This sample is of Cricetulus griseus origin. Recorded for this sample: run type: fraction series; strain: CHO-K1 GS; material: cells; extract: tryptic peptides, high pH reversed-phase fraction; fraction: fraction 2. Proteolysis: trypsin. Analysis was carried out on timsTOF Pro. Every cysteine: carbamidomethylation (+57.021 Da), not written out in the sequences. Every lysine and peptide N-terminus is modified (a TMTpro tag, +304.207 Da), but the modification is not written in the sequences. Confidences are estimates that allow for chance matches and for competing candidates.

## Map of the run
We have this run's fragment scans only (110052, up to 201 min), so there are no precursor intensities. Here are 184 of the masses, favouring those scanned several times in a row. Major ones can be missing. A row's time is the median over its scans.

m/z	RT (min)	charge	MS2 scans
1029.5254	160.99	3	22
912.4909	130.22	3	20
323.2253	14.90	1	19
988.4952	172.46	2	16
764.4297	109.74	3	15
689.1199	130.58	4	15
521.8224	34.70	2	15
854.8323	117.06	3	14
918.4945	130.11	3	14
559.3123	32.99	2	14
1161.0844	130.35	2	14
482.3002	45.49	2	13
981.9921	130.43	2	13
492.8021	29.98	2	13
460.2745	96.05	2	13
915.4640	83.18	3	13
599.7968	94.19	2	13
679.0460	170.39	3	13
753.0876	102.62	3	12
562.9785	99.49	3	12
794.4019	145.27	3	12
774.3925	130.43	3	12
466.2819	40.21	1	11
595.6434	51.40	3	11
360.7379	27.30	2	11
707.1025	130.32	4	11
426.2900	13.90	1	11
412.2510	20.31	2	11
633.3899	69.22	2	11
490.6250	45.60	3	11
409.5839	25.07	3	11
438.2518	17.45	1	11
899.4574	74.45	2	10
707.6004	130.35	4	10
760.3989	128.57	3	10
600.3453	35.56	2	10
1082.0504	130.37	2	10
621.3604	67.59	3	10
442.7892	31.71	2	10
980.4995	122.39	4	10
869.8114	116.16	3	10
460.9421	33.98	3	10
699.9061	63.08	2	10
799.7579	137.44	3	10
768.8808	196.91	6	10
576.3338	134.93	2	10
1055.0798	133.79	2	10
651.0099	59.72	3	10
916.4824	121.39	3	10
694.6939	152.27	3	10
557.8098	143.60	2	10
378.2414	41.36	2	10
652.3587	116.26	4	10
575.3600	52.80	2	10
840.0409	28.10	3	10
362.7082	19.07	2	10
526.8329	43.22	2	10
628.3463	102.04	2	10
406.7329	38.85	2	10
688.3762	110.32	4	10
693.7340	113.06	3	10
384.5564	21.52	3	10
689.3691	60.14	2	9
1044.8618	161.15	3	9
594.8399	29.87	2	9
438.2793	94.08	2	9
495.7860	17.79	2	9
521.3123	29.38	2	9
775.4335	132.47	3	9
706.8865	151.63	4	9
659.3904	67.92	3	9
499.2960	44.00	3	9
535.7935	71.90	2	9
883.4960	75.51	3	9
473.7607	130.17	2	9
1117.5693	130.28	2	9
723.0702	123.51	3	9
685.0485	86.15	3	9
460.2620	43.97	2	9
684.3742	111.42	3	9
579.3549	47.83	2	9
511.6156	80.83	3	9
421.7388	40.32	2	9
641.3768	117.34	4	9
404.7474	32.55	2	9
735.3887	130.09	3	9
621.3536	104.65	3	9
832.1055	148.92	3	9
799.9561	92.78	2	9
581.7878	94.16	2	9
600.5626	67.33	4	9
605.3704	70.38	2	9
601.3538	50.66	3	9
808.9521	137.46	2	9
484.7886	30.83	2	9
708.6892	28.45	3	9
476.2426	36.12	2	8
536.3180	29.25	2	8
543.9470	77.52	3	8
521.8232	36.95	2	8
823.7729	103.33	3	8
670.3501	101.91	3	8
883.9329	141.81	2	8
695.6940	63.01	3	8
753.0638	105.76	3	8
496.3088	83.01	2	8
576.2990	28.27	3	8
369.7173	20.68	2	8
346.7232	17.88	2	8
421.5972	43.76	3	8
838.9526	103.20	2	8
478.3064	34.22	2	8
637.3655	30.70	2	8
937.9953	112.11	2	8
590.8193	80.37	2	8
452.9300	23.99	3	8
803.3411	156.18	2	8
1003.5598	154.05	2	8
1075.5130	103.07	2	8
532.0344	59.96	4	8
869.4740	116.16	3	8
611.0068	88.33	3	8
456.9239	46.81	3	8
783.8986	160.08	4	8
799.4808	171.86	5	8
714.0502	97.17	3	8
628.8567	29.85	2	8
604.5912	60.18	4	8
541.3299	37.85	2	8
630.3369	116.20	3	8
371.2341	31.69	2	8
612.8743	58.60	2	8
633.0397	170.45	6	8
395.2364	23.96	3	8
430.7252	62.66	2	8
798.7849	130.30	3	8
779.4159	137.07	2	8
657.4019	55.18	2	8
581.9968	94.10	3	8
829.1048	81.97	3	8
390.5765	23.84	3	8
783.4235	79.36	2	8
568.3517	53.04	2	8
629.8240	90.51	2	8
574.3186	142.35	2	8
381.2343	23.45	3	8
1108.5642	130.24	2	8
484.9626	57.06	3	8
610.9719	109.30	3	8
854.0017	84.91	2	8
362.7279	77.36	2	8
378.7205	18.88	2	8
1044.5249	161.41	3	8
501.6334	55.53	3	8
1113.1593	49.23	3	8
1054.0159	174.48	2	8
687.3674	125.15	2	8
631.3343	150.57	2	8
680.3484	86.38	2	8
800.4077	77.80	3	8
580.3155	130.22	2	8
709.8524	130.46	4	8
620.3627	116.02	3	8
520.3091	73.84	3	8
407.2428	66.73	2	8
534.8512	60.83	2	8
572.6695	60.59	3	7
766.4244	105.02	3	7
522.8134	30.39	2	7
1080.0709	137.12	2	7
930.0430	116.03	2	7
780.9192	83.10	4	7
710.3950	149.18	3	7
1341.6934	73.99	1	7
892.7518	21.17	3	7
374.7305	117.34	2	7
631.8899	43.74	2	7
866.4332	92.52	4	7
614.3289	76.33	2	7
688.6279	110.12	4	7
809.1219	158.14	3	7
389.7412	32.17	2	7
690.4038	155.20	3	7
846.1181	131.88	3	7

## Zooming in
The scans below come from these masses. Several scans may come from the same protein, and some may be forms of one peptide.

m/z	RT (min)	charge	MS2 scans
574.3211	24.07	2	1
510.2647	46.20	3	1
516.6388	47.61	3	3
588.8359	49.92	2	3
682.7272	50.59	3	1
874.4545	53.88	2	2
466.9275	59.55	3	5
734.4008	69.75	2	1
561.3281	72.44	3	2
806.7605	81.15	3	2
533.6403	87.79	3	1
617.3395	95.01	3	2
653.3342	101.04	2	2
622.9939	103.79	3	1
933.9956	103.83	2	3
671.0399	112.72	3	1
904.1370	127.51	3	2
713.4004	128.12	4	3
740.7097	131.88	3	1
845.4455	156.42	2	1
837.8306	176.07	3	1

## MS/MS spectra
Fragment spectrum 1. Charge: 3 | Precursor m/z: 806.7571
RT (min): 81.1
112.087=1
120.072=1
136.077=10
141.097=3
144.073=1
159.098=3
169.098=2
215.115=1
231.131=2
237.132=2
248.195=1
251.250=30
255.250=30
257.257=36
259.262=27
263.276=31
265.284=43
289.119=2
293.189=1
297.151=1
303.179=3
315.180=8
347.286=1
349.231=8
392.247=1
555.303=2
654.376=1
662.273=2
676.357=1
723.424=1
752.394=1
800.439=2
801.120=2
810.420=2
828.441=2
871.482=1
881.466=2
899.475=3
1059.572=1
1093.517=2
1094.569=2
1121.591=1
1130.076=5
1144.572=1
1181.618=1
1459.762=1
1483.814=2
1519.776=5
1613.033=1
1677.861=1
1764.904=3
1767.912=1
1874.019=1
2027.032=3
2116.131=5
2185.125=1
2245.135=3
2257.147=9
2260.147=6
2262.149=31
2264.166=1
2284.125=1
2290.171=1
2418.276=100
Call: SYVSSAPAGLSKDEDAGR, 0.90
Source protein: GRAM domain-containing protein 4 (Gramd4, A0A8C2QCI8)
Ions assigned: 303.179 -> y3 +AGR, 662.273 -> y6 +DED, 1094.569 -> y7 +K, 1181.618 -> y8 +S, 676.357 -> y10^2+ +GL, 1519.776 -> y12 +PA, 1677.861 -> y14 +SA, 1764.904 -> y15 +S, 2027.032 -> y17 +YV, 392.247 -> b1 +S, 555.303 -> b2 +Y, 654.376 -> b3 +V, 828.441 -> b5 +SS, 899.475 -> b6 +A, 2116.131 -> b15, 215.115 -> y2-NH3, 810.420 -> b5-H2O, 881.466 -> b6-H2O, 871.482 -> a6, 2418.276 -> precursor, 112.087 -> imm(R-NH3), 136.077 -> imm(Y)

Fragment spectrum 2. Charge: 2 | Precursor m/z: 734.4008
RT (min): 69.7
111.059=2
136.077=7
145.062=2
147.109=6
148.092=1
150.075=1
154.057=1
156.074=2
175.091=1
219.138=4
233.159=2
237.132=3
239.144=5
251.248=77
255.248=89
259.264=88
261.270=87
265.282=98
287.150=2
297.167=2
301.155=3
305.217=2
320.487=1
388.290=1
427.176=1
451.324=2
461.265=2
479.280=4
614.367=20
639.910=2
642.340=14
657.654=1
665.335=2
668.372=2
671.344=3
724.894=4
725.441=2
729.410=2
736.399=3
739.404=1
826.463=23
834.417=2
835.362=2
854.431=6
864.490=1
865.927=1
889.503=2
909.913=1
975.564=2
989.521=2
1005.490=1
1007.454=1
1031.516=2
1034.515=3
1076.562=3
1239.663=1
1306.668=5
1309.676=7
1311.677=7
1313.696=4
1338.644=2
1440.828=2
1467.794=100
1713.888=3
Call: SSYPDYK, 0.90
Source protein: Cytoplasmic 60S subunit biogenesis factor ZNF622 (H671_2g5611, A0A061IK39)
Ions assigned: 451.324 -> y1 +K, 729.410 -> y3 +DY, 826.463 -> y4 +P, 989.521 -> y5 +Y, 1076.562 -> y6 +S, 479.280 -> b2 +SS, 642.340 -> b3 +Y, 739.404 -> b4 +P, 854.431 -> b5 +D, 461.265 -> b2-H2O, 1467.794 -> precursor, 136.077 -> imm(Y), 305.217 -> tag ion

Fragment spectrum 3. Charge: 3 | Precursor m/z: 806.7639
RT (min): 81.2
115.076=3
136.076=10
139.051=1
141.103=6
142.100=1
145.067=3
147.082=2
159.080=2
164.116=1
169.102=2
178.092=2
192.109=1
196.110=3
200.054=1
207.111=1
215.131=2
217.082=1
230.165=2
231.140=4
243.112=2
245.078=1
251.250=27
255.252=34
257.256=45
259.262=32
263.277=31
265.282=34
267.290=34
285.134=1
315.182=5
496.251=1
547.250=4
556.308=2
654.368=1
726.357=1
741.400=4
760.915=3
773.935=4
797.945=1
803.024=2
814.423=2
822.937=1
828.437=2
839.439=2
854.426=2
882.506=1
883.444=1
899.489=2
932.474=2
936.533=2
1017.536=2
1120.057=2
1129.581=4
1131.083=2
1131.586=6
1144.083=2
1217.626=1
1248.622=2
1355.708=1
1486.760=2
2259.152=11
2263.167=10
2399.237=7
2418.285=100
The same precursor as scan 1 and at about the same time. Recurring here: that scan's b3, b5 and b6.
Call: SYVSSAPAGLSKDEDAGR, 0.90
Source protein: GRAM domain-containing protein 4 (Gramd4, A0A8C2QCI8)
Ions assigned: 547.250 -> y5, 839.439 -> y14^2+, 932.474 -> y16^2+ +VS, 654.368 -> b3 +SYV, 741.400 -> b4 +S, 828.437 -> b5 +S, 899.489 -> b6 +A, 936.533 -> b13^2+, 136.076 -> imm(Y)

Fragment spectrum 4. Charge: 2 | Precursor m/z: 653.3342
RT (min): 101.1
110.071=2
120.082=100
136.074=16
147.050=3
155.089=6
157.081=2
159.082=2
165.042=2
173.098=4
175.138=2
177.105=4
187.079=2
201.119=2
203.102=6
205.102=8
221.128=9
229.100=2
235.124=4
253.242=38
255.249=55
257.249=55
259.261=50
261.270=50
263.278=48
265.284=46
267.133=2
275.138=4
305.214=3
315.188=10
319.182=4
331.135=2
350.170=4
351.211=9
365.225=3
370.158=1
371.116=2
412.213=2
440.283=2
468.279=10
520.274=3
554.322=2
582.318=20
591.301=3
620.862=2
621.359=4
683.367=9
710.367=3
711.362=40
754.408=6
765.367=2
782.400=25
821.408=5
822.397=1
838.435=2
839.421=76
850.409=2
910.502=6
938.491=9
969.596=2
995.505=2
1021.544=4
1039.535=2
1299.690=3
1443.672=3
Call: YNEAGVTFT, 0.99
Source protein: Glutamate dehydrogenase 1, mitochondrial (Glud1, A0A8C2MML4)
Ions assigned: 267.133 -> y2 +FT, 468.279 -> b1 +Y, 582.318 -> b2 +N, 711.362 -> b3 +E, 782.400 -> b4 +A, 839.421 -> b5 +G, 938.491 -> b6 +V, 1039.535 -> b7 +T, 350.170 -> y3-H2O, 765.367 -> b4-NH3, 821.408 -> b5-H2O, 822.397 -> b5-NH3, 440.283 -> a1, 554.322 -> a2, 683.367 -> a3, 754.408 -> a4, 120.082 -> imm(F), 136.074 -> imm(Y), 305.214 -> tag ion

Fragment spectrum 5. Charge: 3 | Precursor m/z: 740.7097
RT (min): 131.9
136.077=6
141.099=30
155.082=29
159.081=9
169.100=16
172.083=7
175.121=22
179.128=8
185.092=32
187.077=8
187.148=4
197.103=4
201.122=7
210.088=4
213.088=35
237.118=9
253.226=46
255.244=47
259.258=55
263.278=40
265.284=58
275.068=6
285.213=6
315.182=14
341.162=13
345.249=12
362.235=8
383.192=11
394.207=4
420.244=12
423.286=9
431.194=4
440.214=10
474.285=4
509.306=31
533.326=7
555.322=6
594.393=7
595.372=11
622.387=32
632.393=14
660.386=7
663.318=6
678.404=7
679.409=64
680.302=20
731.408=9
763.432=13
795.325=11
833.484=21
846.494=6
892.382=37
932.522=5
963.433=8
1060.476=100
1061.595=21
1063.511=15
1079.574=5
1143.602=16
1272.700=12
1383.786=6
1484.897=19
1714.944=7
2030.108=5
Call: GFIGPGIDVPAPDMSTGER, 0.99
Source protein: Glutamate dehydrogenase 1, mitochondrial (Glud1, A0A8C2MML4)
Ions assigned: 175.121 -> y1 +R, 680.302 -> y6, 795.325 -> y7 +D, 892.382 -> y8 +P, 1060.476 -> y10 +PA, 362.235 -> b1 +G, 509.306 -> b2 +F, 622.387 -> b3 +I, 679.409 -> b4 +G, 833.484 -> b6 +PG, 1061.595 -> b8 +ID, 594.393 -> a3, 383.192 -> int. PGID

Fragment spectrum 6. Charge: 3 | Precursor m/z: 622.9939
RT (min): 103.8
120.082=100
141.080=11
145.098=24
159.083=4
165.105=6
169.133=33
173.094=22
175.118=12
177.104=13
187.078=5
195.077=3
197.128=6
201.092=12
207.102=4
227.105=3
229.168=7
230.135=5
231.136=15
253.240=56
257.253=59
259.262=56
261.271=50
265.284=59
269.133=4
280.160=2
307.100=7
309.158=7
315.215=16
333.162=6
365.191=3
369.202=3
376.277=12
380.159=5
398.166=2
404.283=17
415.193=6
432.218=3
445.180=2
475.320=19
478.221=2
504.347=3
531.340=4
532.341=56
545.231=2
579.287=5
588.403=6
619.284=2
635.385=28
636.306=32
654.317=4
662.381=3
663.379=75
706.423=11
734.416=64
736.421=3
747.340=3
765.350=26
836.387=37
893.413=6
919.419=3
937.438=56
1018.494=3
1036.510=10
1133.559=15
Call: VAGMAPVTAEGFQER, 0.99
Source protein: Cytoplasmic 60S subunit biogenesis factor ZNF622 (H671_2g5611, A0A061IK39)
Ions assigned: 175.118 -> y1 +R, 432.218 -> y3 +QE, 579.287 -> y4 +F, 636.306 -> y5 +G, 765.350 -> y6 +E, 836.387 -> y7 +A, 937.438 -> y8 +T, 1036.510 -> y9 +V, 1133.559 -> y10 +P, 404.283 -> b1 +V, 475.320 -> b2 +A, 532.341 -> b3 +G, 663.379 -> b4 +M, 734.416 -> b5 +A, 415.193 -> y3-NH3, 619.284 -> y5-NH3, 747.340 -> y6-H2O, 919.419 -> y8-H2O, 1018.494 -> y9-H2O, 504.347 -> a3, 635.385 -> a4, 706.423 -> a5, 169.133 -> int. PV-CO, 197.128 -> int. PV, 120.082 -> imm(F)

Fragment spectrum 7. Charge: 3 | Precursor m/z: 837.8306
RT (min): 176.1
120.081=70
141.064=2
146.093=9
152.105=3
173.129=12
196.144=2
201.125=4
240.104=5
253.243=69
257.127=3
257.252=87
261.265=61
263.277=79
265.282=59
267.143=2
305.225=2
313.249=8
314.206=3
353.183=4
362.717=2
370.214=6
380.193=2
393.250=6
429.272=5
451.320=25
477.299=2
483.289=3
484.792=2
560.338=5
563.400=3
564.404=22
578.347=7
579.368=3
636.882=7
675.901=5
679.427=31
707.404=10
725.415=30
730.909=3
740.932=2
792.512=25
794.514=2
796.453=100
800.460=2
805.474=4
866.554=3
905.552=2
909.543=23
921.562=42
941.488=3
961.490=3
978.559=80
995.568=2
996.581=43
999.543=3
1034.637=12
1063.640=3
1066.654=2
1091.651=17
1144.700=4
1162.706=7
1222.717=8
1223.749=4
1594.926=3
Call: no confident match

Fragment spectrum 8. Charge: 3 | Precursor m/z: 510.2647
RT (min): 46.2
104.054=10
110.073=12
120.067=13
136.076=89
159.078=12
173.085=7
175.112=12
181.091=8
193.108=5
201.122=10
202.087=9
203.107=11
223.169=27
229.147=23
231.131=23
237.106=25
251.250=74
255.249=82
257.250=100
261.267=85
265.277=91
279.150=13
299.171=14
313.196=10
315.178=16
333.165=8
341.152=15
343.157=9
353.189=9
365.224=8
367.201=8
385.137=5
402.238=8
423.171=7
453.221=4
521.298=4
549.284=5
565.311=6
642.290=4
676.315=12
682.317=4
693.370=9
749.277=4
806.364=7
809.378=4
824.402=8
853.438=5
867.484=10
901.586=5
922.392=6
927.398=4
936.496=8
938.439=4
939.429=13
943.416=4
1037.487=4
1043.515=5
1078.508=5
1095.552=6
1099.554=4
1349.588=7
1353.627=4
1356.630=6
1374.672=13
Call: ERDMQYVQR, 0.98
Source protein: Cytoplasmic 60S subunit biogenesis factor ZNF622 (H671_2g5611, A0A061IK39)
Ions assigned: 402.238 -> y3 +VQR, 565.311 -> y4 +Y, 693.370 -> y5 +Q, 824.402 -> y6 +M, 939.429 -> y7 +D, 1095.552 -> y8 +R, 922.392 -> y7-NH3, 1078.508 -> y8-NH3, 104.054 -> imm(M), 136.076 -> imm(Y)

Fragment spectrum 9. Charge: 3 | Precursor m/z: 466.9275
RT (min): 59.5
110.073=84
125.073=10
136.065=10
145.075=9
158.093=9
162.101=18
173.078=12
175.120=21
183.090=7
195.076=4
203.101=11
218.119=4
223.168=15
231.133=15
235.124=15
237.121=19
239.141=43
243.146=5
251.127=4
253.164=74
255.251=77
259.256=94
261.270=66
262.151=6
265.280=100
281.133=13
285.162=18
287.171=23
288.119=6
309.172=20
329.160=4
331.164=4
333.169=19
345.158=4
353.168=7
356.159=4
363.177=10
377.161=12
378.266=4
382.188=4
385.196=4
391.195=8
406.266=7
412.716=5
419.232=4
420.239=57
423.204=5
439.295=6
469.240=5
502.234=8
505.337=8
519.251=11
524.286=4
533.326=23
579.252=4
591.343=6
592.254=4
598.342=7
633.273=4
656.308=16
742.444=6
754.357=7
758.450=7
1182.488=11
Call: DLLPHQESR, 0.99
Source protein: Activating signal cointegrator 1 (Trip4, A0A8C2MQU1)
Ions assigned: 175.120 -> y1 +R, 262.151 -> y2 +S, 391.195 -> y3 +E, 519.251 -> y4 +Q, 656.308 -> y5 +H, 420.239 -> b1 +D, 533.326 -> b2 +L, 158.093 -> y1-NH3, 502.234 -> y4-NH3, 251.127 -> y4-H2O^2+, 505.337 -> a2, 363.177 -> int. PHQ, 579.252 -> int. PHQES, 110.073 -> imm(H)

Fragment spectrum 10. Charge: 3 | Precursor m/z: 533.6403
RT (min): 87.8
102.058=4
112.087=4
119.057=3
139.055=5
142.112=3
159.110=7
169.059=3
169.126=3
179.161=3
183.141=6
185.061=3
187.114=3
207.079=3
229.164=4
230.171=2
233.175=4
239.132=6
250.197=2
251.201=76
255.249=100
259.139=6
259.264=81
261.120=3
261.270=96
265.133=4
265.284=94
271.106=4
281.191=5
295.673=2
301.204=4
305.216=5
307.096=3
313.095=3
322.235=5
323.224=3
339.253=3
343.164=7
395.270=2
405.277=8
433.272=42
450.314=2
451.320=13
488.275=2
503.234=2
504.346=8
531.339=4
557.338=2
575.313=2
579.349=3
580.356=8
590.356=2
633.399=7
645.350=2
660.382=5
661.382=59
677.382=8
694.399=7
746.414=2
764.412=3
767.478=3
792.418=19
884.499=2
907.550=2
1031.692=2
Call: QVEMLNEK, 0.99
Source protein: Cytoplasmic 60S subunit biogenesis factor ZNF622 (H671_2g5611, A0A061IK39)
Ions assigned: 451.320 -> y1 +K, 580.356 -> y2 +E, 694.399 -> y3 +N, 433.272 -> b1 +Q, 661.382 -> b3 +VE, 792.418 -> b4 +M, 677.382 -> y3-NH3, 575.313 -> y7-NH3^2+, 405.277 -> a1, 504.346 -> a2, 633.399 -> a3

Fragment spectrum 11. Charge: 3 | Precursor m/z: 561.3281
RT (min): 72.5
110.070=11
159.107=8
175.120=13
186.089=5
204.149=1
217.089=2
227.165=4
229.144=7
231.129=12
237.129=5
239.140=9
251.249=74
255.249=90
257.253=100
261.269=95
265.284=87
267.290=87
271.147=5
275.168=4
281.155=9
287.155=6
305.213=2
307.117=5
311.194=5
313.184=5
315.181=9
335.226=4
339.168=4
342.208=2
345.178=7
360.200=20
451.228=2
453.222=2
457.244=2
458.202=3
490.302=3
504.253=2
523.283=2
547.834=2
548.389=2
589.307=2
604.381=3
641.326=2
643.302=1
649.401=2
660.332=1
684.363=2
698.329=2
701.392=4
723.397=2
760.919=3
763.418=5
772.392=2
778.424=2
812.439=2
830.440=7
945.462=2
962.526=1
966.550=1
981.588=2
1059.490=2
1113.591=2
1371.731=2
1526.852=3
Call: KDEILDGQR, 0.90
Source protein: Activating signal cointegrator 1 (Trip4, A0A8C2MQU1)
Ions assigned: 175.120 -> y1 +R, 360.200 -> y3 +GQ, 701.392 -> y6 +ILD, 830.440 -> y7 +E, 945.462 -> y8 +D, 981.588 -> b3 +KDE, 547.834 -> b4^2+ +I, 604.381 -> b5^2+ +L, 458.202 -> y4-NH3, 684.363 -> y6-NH3, 812.439 -> y7-H2O, 305.213 -> tag ion

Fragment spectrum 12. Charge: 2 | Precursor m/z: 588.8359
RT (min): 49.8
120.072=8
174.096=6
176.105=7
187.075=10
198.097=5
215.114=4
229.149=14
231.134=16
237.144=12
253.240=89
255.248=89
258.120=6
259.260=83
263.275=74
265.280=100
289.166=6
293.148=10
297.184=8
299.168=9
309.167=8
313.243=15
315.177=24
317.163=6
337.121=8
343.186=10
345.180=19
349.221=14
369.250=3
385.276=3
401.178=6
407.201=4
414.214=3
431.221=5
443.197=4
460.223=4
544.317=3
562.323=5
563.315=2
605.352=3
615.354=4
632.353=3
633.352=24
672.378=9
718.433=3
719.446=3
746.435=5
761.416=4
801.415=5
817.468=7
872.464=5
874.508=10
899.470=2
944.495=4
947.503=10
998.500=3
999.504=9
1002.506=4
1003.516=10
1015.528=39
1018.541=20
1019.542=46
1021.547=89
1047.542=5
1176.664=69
Call: AEGAIAGAGR, 0.90
Source protein: Cytoplasmic 60S subunit biogenesis factor ZNF622 (H671_2g5611, A0A061IK39)
Ions assigned: 544.317 -> y6, 615.354 -> y7 +A, 672.378 -> y8 +G, 801.415 -> y9 +E, 562.323 -> b3 +AEG, 633.352 -> b4 +A, 746.435 -> b5 +I, 817.468 -> b6 +A, 874.508 -> b7 +G, 215.114 -> y2-NH3, 414.214 -> y5-NH3, 605.352 -> a4, 1176.664 -> precursor

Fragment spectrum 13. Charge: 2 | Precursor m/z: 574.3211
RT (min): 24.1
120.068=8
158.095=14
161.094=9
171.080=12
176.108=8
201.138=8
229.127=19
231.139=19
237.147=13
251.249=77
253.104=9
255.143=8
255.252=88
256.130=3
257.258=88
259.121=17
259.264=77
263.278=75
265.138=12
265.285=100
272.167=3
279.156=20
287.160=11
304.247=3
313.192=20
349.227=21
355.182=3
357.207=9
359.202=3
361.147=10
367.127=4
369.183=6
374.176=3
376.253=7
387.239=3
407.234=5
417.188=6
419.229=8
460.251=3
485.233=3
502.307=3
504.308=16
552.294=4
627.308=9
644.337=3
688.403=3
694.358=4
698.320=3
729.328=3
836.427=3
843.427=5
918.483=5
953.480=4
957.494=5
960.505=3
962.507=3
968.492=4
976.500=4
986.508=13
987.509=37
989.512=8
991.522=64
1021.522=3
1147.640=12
Call: AQPSTSPR, 0.90
Source protein: Cytoplasmic 60S subunit biogenesis factor ZNF622 (H671_2g5611, A0A061IK39)
Ions assigned: 272.167 -> y2 +PR, 359.202 -> y3 +S, 460.251 -> y4 +T, 644.337 -> y6 +PS, 376.253 -> b1 +A, 504.308 -> b2 +Q, 688.403 -> b4 +PS, 158.095 -> y1-NH3, 255.143 -> y2-NH3, 265.138 -> y5-H2O^2+, 627.308 -> y6-NH3, 1147.640 -> precursor

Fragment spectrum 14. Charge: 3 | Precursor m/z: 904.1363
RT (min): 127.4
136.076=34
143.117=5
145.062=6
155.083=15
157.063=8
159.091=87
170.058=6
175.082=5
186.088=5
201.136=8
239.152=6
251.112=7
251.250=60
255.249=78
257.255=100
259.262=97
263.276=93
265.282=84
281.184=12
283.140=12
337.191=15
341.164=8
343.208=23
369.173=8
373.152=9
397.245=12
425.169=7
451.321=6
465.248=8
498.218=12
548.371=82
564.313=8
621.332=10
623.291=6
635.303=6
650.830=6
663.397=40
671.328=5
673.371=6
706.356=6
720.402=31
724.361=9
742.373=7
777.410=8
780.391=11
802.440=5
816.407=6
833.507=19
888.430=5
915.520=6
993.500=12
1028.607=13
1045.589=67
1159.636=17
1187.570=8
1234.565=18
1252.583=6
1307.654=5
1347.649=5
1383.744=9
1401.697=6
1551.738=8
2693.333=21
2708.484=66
Call: CVGVGESDGSIWNPDGIDPK, 0.90
Source protein: Glutamate dehydrogenase 1, mitochondrial (Glud1, A0A8C2MML4)
Ions assigned: 451.321 -> y1 +K, 548.371 -> y2 +P, 663.397 -> y3 +D, 833.507 -> y5 +GI, 1045.589 -> y7 +PD, 1159.636 -> y8 +N, 465.248 -> b1 +C, 564.313 -> b2 +V, 621.332 -> b3 +G, 720.402 -> b4 +V, 777.410 -> b5 +G, 993.500 -> b7 +ES, 1252.583 -> b10 +DGS, 1551.738 -> b12 +IW, 1234.565 -> b10-H2O, 1347.649 -> b11-H2O, 498.218 -> int. PDGID, 159.091 -> imm(W)

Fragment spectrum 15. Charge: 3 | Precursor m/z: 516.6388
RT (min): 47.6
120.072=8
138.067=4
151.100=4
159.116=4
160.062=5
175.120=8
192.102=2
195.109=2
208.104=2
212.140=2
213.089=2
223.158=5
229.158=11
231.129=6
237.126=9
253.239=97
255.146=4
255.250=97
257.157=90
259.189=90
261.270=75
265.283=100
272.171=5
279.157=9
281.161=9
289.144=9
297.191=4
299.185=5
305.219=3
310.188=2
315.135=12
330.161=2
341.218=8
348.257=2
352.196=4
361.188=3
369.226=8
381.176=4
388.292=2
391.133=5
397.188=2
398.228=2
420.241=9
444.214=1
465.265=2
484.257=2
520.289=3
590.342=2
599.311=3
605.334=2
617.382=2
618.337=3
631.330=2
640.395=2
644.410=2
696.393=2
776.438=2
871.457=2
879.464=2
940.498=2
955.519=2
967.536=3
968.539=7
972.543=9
Call: DPTEKPPR, 0.90
Source protein: Cytoplasmic 60S subunit biogenesis factor ZNF622 (H671_2g5611, A0A061IK39)
Ions assigned: 175.120 -> y1 +R, 272.171 -> y2 +P, 369.226 -> y3 +P, 420.241 -> b1 +D, 618.337 -> b3 +PT, 590.342 -> b5^2+ +EK, 255.146 -> y2-NH3, 352.196 -> y3-NH3

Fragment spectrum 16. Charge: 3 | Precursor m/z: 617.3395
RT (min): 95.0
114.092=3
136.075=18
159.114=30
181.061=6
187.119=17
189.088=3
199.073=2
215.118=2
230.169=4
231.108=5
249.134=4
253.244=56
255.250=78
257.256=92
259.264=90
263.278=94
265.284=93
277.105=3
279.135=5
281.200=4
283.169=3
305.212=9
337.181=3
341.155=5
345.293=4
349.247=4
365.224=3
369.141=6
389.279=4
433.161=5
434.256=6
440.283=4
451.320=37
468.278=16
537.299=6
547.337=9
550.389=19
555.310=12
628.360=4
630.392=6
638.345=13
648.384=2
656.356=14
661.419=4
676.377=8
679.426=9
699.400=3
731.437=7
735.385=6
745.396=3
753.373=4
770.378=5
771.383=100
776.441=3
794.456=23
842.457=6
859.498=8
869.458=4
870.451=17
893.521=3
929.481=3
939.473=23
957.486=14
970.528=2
Call: YSTDVSVDEVK, 0.99
Source protein: Glutamate dehydrogenase 1, mitochondrial (Glud1, A0A8C2MML4)
Ions assigned: 451.320 -> y1 +K, 550.389 -> y2 +V, 679.426 -> y3 +E, 794.456 -> y4 +D, 893.521 -> y5 +V, 468.278 -> b1 +Y, 555.310 -> b2 +S, 656.356 -> b3 +T, 771.383 -> b4 +D, 870.451 -> b5 +V, 957.486 -> b6 +S, 661.419 -> y3-H2O, 776.441 -> y4-H2O, 537.299 -> b2-H2O, 638.345 -> b3-H2O, 753.373 -> b4-H2O, 939.473 -> b6-H2O, 440.283 -> a1, 628.360 -> a3, 842.457 -> a5, 136.075 -> imm(Y), 305.212 -> tag ion

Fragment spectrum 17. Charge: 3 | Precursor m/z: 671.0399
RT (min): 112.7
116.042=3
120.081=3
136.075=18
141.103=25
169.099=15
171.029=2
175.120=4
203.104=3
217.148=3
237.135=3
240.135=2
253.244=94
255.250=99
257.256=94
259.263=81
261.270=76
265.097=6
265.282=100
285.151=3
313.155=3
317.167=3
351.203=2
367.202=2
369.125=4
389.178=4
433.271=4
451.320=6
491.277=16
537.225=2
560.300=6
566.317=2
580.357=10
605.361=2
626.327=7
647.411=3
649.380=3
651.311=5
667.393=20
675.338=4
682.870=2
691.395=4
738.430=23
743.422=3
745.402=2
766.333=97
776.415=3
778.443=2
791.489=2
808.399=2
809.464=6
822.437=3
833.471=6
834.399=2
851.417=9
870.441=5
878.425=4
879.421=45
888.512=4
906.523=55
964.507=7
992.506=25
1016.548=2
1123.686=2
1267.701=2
Call: ADCDILIPAASEK, 0.99
Source protein: Glutamate dehydrogenase 1, mitochondrial (Glud1, A0A8C2MML4)
Ions assigned: 451.320 -> y1 +K, 580.357 -> y2 +E, 667.393 -> y3 +S, 738.430 -> y4 +A, 809.464 -> y5 +A, 906.523 -> y6 +P, 491.277 -> b2 +AD, 651.311 -> b3 +C, 766.333 -> b4 +D, 879.421 -> b5 +I, 992.506 -> b6 +L, 649.380 -> y3-H2O, 888.512 -> y6-H2O, 964.507 -> a6, 240.135 -> int. PAA

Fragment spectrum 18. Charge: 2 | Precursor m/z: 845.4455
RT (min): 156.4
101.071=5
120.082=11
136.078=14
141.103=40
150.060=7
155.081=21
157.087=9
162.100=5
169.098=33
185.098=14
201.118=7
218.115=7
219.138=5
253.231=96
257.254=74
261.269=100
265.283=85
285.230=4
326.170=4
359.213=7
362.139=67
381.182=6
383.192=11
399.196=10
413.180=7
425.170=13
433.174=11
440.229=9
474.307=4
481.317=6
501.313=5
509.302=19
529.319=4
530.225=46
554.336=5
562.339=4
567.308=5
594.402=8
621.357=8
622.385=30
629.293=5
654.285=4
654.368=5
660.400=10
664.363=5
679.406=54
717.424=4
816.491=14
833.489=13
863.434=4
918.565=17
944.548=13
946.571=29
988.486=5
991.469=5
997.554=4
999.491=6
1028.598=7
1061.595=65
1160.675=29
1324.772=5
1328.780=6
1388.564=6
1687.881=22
Against scan 5, this peptide measures about 530.23 Da lighter. Shared peaks include scan 5's b2, b3, b4, b6 and b8.
Call: GFIGPGIDVPAPDM, 0.99
Source protein: Glutamate dehydrogenase 1, mitochondrial (Glud1, A0A8C2MML4)
Ions assigned: 150.060 -> y1 +M, 362.139 -> y3 +PD, 433.174 -> y4 +A, 530.225 -> y5 +P, 629.293 -> y6 +V, 509.302 -> b2 +GF, 622.385 -> b3 +I, 679.406 -> b4 +G, 833.489 -> b6 +PG, 946.571 -> b7 +I, 1061.595 -> b8 +D, 1160.675 -> b9 +V, 481.317 -> a2, 594.402 -> a3, 383.192 -> int. PGID, 120.082 -> imm(F)

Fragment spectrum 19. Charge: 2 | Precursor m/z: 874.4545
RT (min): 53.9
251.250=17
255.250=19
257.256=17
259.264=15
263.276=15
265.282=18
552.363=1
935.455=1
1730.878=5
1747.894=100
Call: AVENGCCTTK, 0.60; something else, 0.40
Source protein: DNA (cytosine-5-)-methyltransferase (A0A8C2MN27), if the peptide is right
Ions assigned: 552.363 -> y2 +TK, 935.455 -> b6, 1747.894 -> precursor

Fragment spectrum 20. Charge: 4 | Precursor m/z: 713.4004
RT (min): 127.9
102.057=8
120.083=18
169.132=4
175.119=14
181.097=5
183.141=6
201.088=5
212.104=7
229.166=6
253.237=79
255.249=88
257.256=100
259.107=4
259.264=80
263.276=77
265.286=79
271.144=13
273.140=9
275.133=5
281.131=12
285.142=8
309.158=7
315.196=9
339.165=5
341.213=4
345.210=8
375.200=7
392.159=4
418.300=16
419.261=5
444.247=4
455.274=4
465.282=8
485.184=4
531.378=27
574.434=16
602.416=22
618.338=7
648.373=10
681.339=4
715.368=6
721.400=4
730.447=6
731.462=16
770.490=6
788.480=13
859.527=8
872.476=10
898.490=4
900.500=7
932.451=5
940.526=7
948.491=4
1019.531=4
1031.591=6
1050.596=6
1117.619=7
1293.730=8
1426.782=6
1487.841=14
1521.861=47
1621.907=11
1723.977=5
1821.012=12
Call: IIAEGANGPTTPEADKIFLER, 0.99
Source protein: Glutamate dehydrogenase 1, mitochondrial (Glud1, A0A8C2MML4)
Ions assigned: 175.119 -> y1 +R, 648.373 -> y8^2+, 1521.861 -> y10 +PE, 1723.977 -> y12 +TT, 1821.012 -> y13 +P, 418.300 -> b1 +I, 531.378 -> b2 +I, 602.416 -> b3 +A, 731.462 -> b4 +E, 788.480 -> b5 +G, 859.527 -> b6 +A, 1426.782 -> b12, 574.434 -> a3, 120.083 -> imm(F)

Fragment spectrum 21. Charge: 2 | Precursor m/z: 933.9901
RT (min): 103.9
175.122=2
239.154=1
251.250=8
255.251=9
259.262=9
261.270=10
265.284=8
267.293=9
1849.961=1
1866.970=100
Call: VAGMAPVTAEGFQER, 0.60; something else, 0.40
Source protein: Cytoplasmic 60S subunit biogenesis factor ZNF622 (H671_2g5611, A0A061IK39), if the peptide is right
Ions assigned: 175.122 -> y1 +R, 1866.970 -> precursor

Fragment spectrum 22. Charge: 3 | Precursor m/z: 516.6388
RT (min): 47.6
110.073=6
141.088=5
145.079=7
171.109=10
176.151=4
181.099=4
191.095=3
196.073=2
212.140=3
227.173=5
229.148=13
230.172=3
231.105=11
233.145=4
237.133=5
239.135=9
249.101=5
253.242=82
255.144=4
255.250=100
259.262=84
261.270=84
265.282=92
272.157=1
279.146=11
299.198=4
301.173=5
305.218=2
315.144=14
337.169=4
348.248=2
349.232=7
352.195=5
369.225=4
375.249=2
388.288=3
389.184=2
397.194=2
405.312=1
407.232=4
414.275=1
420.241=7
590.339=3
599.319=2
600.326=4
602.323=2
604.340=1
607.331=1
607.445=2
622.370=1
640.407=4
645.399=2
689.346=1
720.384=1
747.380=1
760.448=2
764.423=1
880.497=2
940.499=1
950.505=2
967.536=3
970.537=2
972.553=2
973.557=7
Same precursor as scan 15 and at about the same time. Shared peaks include scan 15's b1, b5^2+ and y3.
Call: DPTEKPPR, 0.90
Source protein: Cytoplasmic 60S subunit biogenesis factor ZNF622 (H671_2g5611, A0A061IK39)
Ions assigned: 369.225 -> y3 +PPR, 420.241 -> b1 +D, 747.380 -> b4 +PTE, 590.339 -> b5^2+ +K, 255.144 -> y2-NH3, 352.195 -> y3-NH3, 600.326 -> b3-H2O

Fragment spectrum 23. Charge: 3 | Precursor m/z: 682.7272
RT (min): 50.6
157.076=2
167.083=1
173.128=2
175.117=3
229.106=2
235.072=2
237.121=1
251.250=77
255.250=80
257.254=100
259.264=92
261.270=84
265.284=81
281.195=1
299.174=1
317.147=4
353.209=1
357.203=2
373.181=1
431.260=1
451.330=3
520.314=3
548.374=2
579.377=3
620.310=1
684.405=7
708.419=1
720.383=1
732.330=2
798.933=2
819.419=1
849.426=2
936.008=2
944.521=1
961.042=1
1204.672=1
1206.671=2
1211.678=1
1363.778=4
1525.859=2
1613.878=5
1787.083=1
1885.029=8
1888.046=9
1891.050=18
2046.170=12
Call: GASAEEGKEQK, 0.90
Source protein: DNA (cytosine-5-)-methyltransferase (A0A8C2MN27)
Ions assigned: 579.377 -> y2 +QK, 708.419 -> y3 +E, 720.383 -> b5, 849.426 -> b6 +E, 798.933 -> y9-NH3^2+, 2046.170 -> precursor

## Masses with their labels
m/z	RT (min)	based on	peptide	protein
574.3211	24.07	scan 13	AQPSTSPR	Cytoplasmic 60S subunit biogenesis factor ZNF622 (A0A061IK39)
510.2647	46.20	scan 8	ERDMQYVQR	Cytoplasmic 60S subunit biogenesis factor ZNF622 (A0A061IK39)
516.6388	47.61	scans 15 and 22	DPTEKPPR	Cytoplasmic 60S subunit biogenesis factor ZNF622 (A0A061IK39)
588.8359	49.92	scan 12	AEGAIAGAGR	Cytoplasmic 60S subunit biogenesis factor ZNF622 (A0A061IK39)
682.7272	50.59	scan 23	GASAEEGKEQK	DNA (cytosine-5-)-methyltransferase (A0A8C2MN27)
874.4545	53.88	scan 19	AVENGCCTTK (uncertain)	DNA (cytosine-5-)-methyltransferase (A0A8C2MN27), if the peptide is right
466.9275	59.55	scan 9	DLLPHQESR	Trip4
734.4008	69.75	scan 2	SSYPDYK	Cytoplasmic 60S subunit biogenesis factor ZNF622 (A0A061IK39)
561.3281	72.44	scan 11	KDEILDGQR	Trip4
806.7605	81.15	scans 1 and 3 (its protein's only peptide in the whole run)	SYVSSAPAGLSKDEDAGR	Gramd4 (rests on one peptide)
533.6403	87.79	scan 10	QVEMLNEK	Cytoplasmic 60S subunit biogenesis factor ZNF622 (A0A061IK39)
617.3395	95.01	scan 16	YSTDVSVDEVK	Glud1
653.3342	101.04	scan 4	YNEAGVTFT	Glud1
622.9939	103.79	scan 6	VAGMAPVTAEGFQER	Cytoplasmic 60S subunit biogenesis factor ZNF622 (A0A061IK39)
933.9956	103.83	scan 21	VAGMAPVTAEGFQER (uncertain)	Cytoplasmic 60S subunit biogenesis factor ZNF622 (A0A061IK39), if the peptide is right
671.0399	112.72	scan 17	ADCDILIPAASEK	Glud1
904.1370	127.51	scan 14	CVGVGESDGSIWNPDGIDPK	Glud1
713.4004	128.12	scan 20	IIAEGANGPTTPEADKIFLER	Glud1
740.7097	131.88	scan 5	GFIGPGIDVPAPDMSTGER	Glud1
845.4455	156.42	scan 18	GFIGPGIDVPAPDM	Glud1
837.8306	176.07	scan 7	unknown	-

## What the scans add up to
- Scans 2, 6, 8, 10, 12, 13, 15 and 22: 7 peptides of Cytoplasmic 60S subunit biogenesis factor ZNF622 (H671_2g5611, A0A061IK39). These scans cover residues 36-50, 107-114, 140-147, 160-169, 177-184, 352-358 and 443-451 of its 519 residues. Scan 21 may belong here too.
- Scans 4, 5, 14, 16, 17, 18 and 20: 7 peptides of Glutamate dehydrogenase 1, mitochondrial (Glud1, A0A8C2MML4). These scans cover residues 152-162, 213-231, 327-346, 374-386, 400-420 and 550-558 of its 558 residues.
- Scans 9 and 11: 2 peptides of Activating signal cointegrator 1 (Trip4, A0A8C2MQU1). These scans cover residues 89-97 and 246-254 of its 581 residues.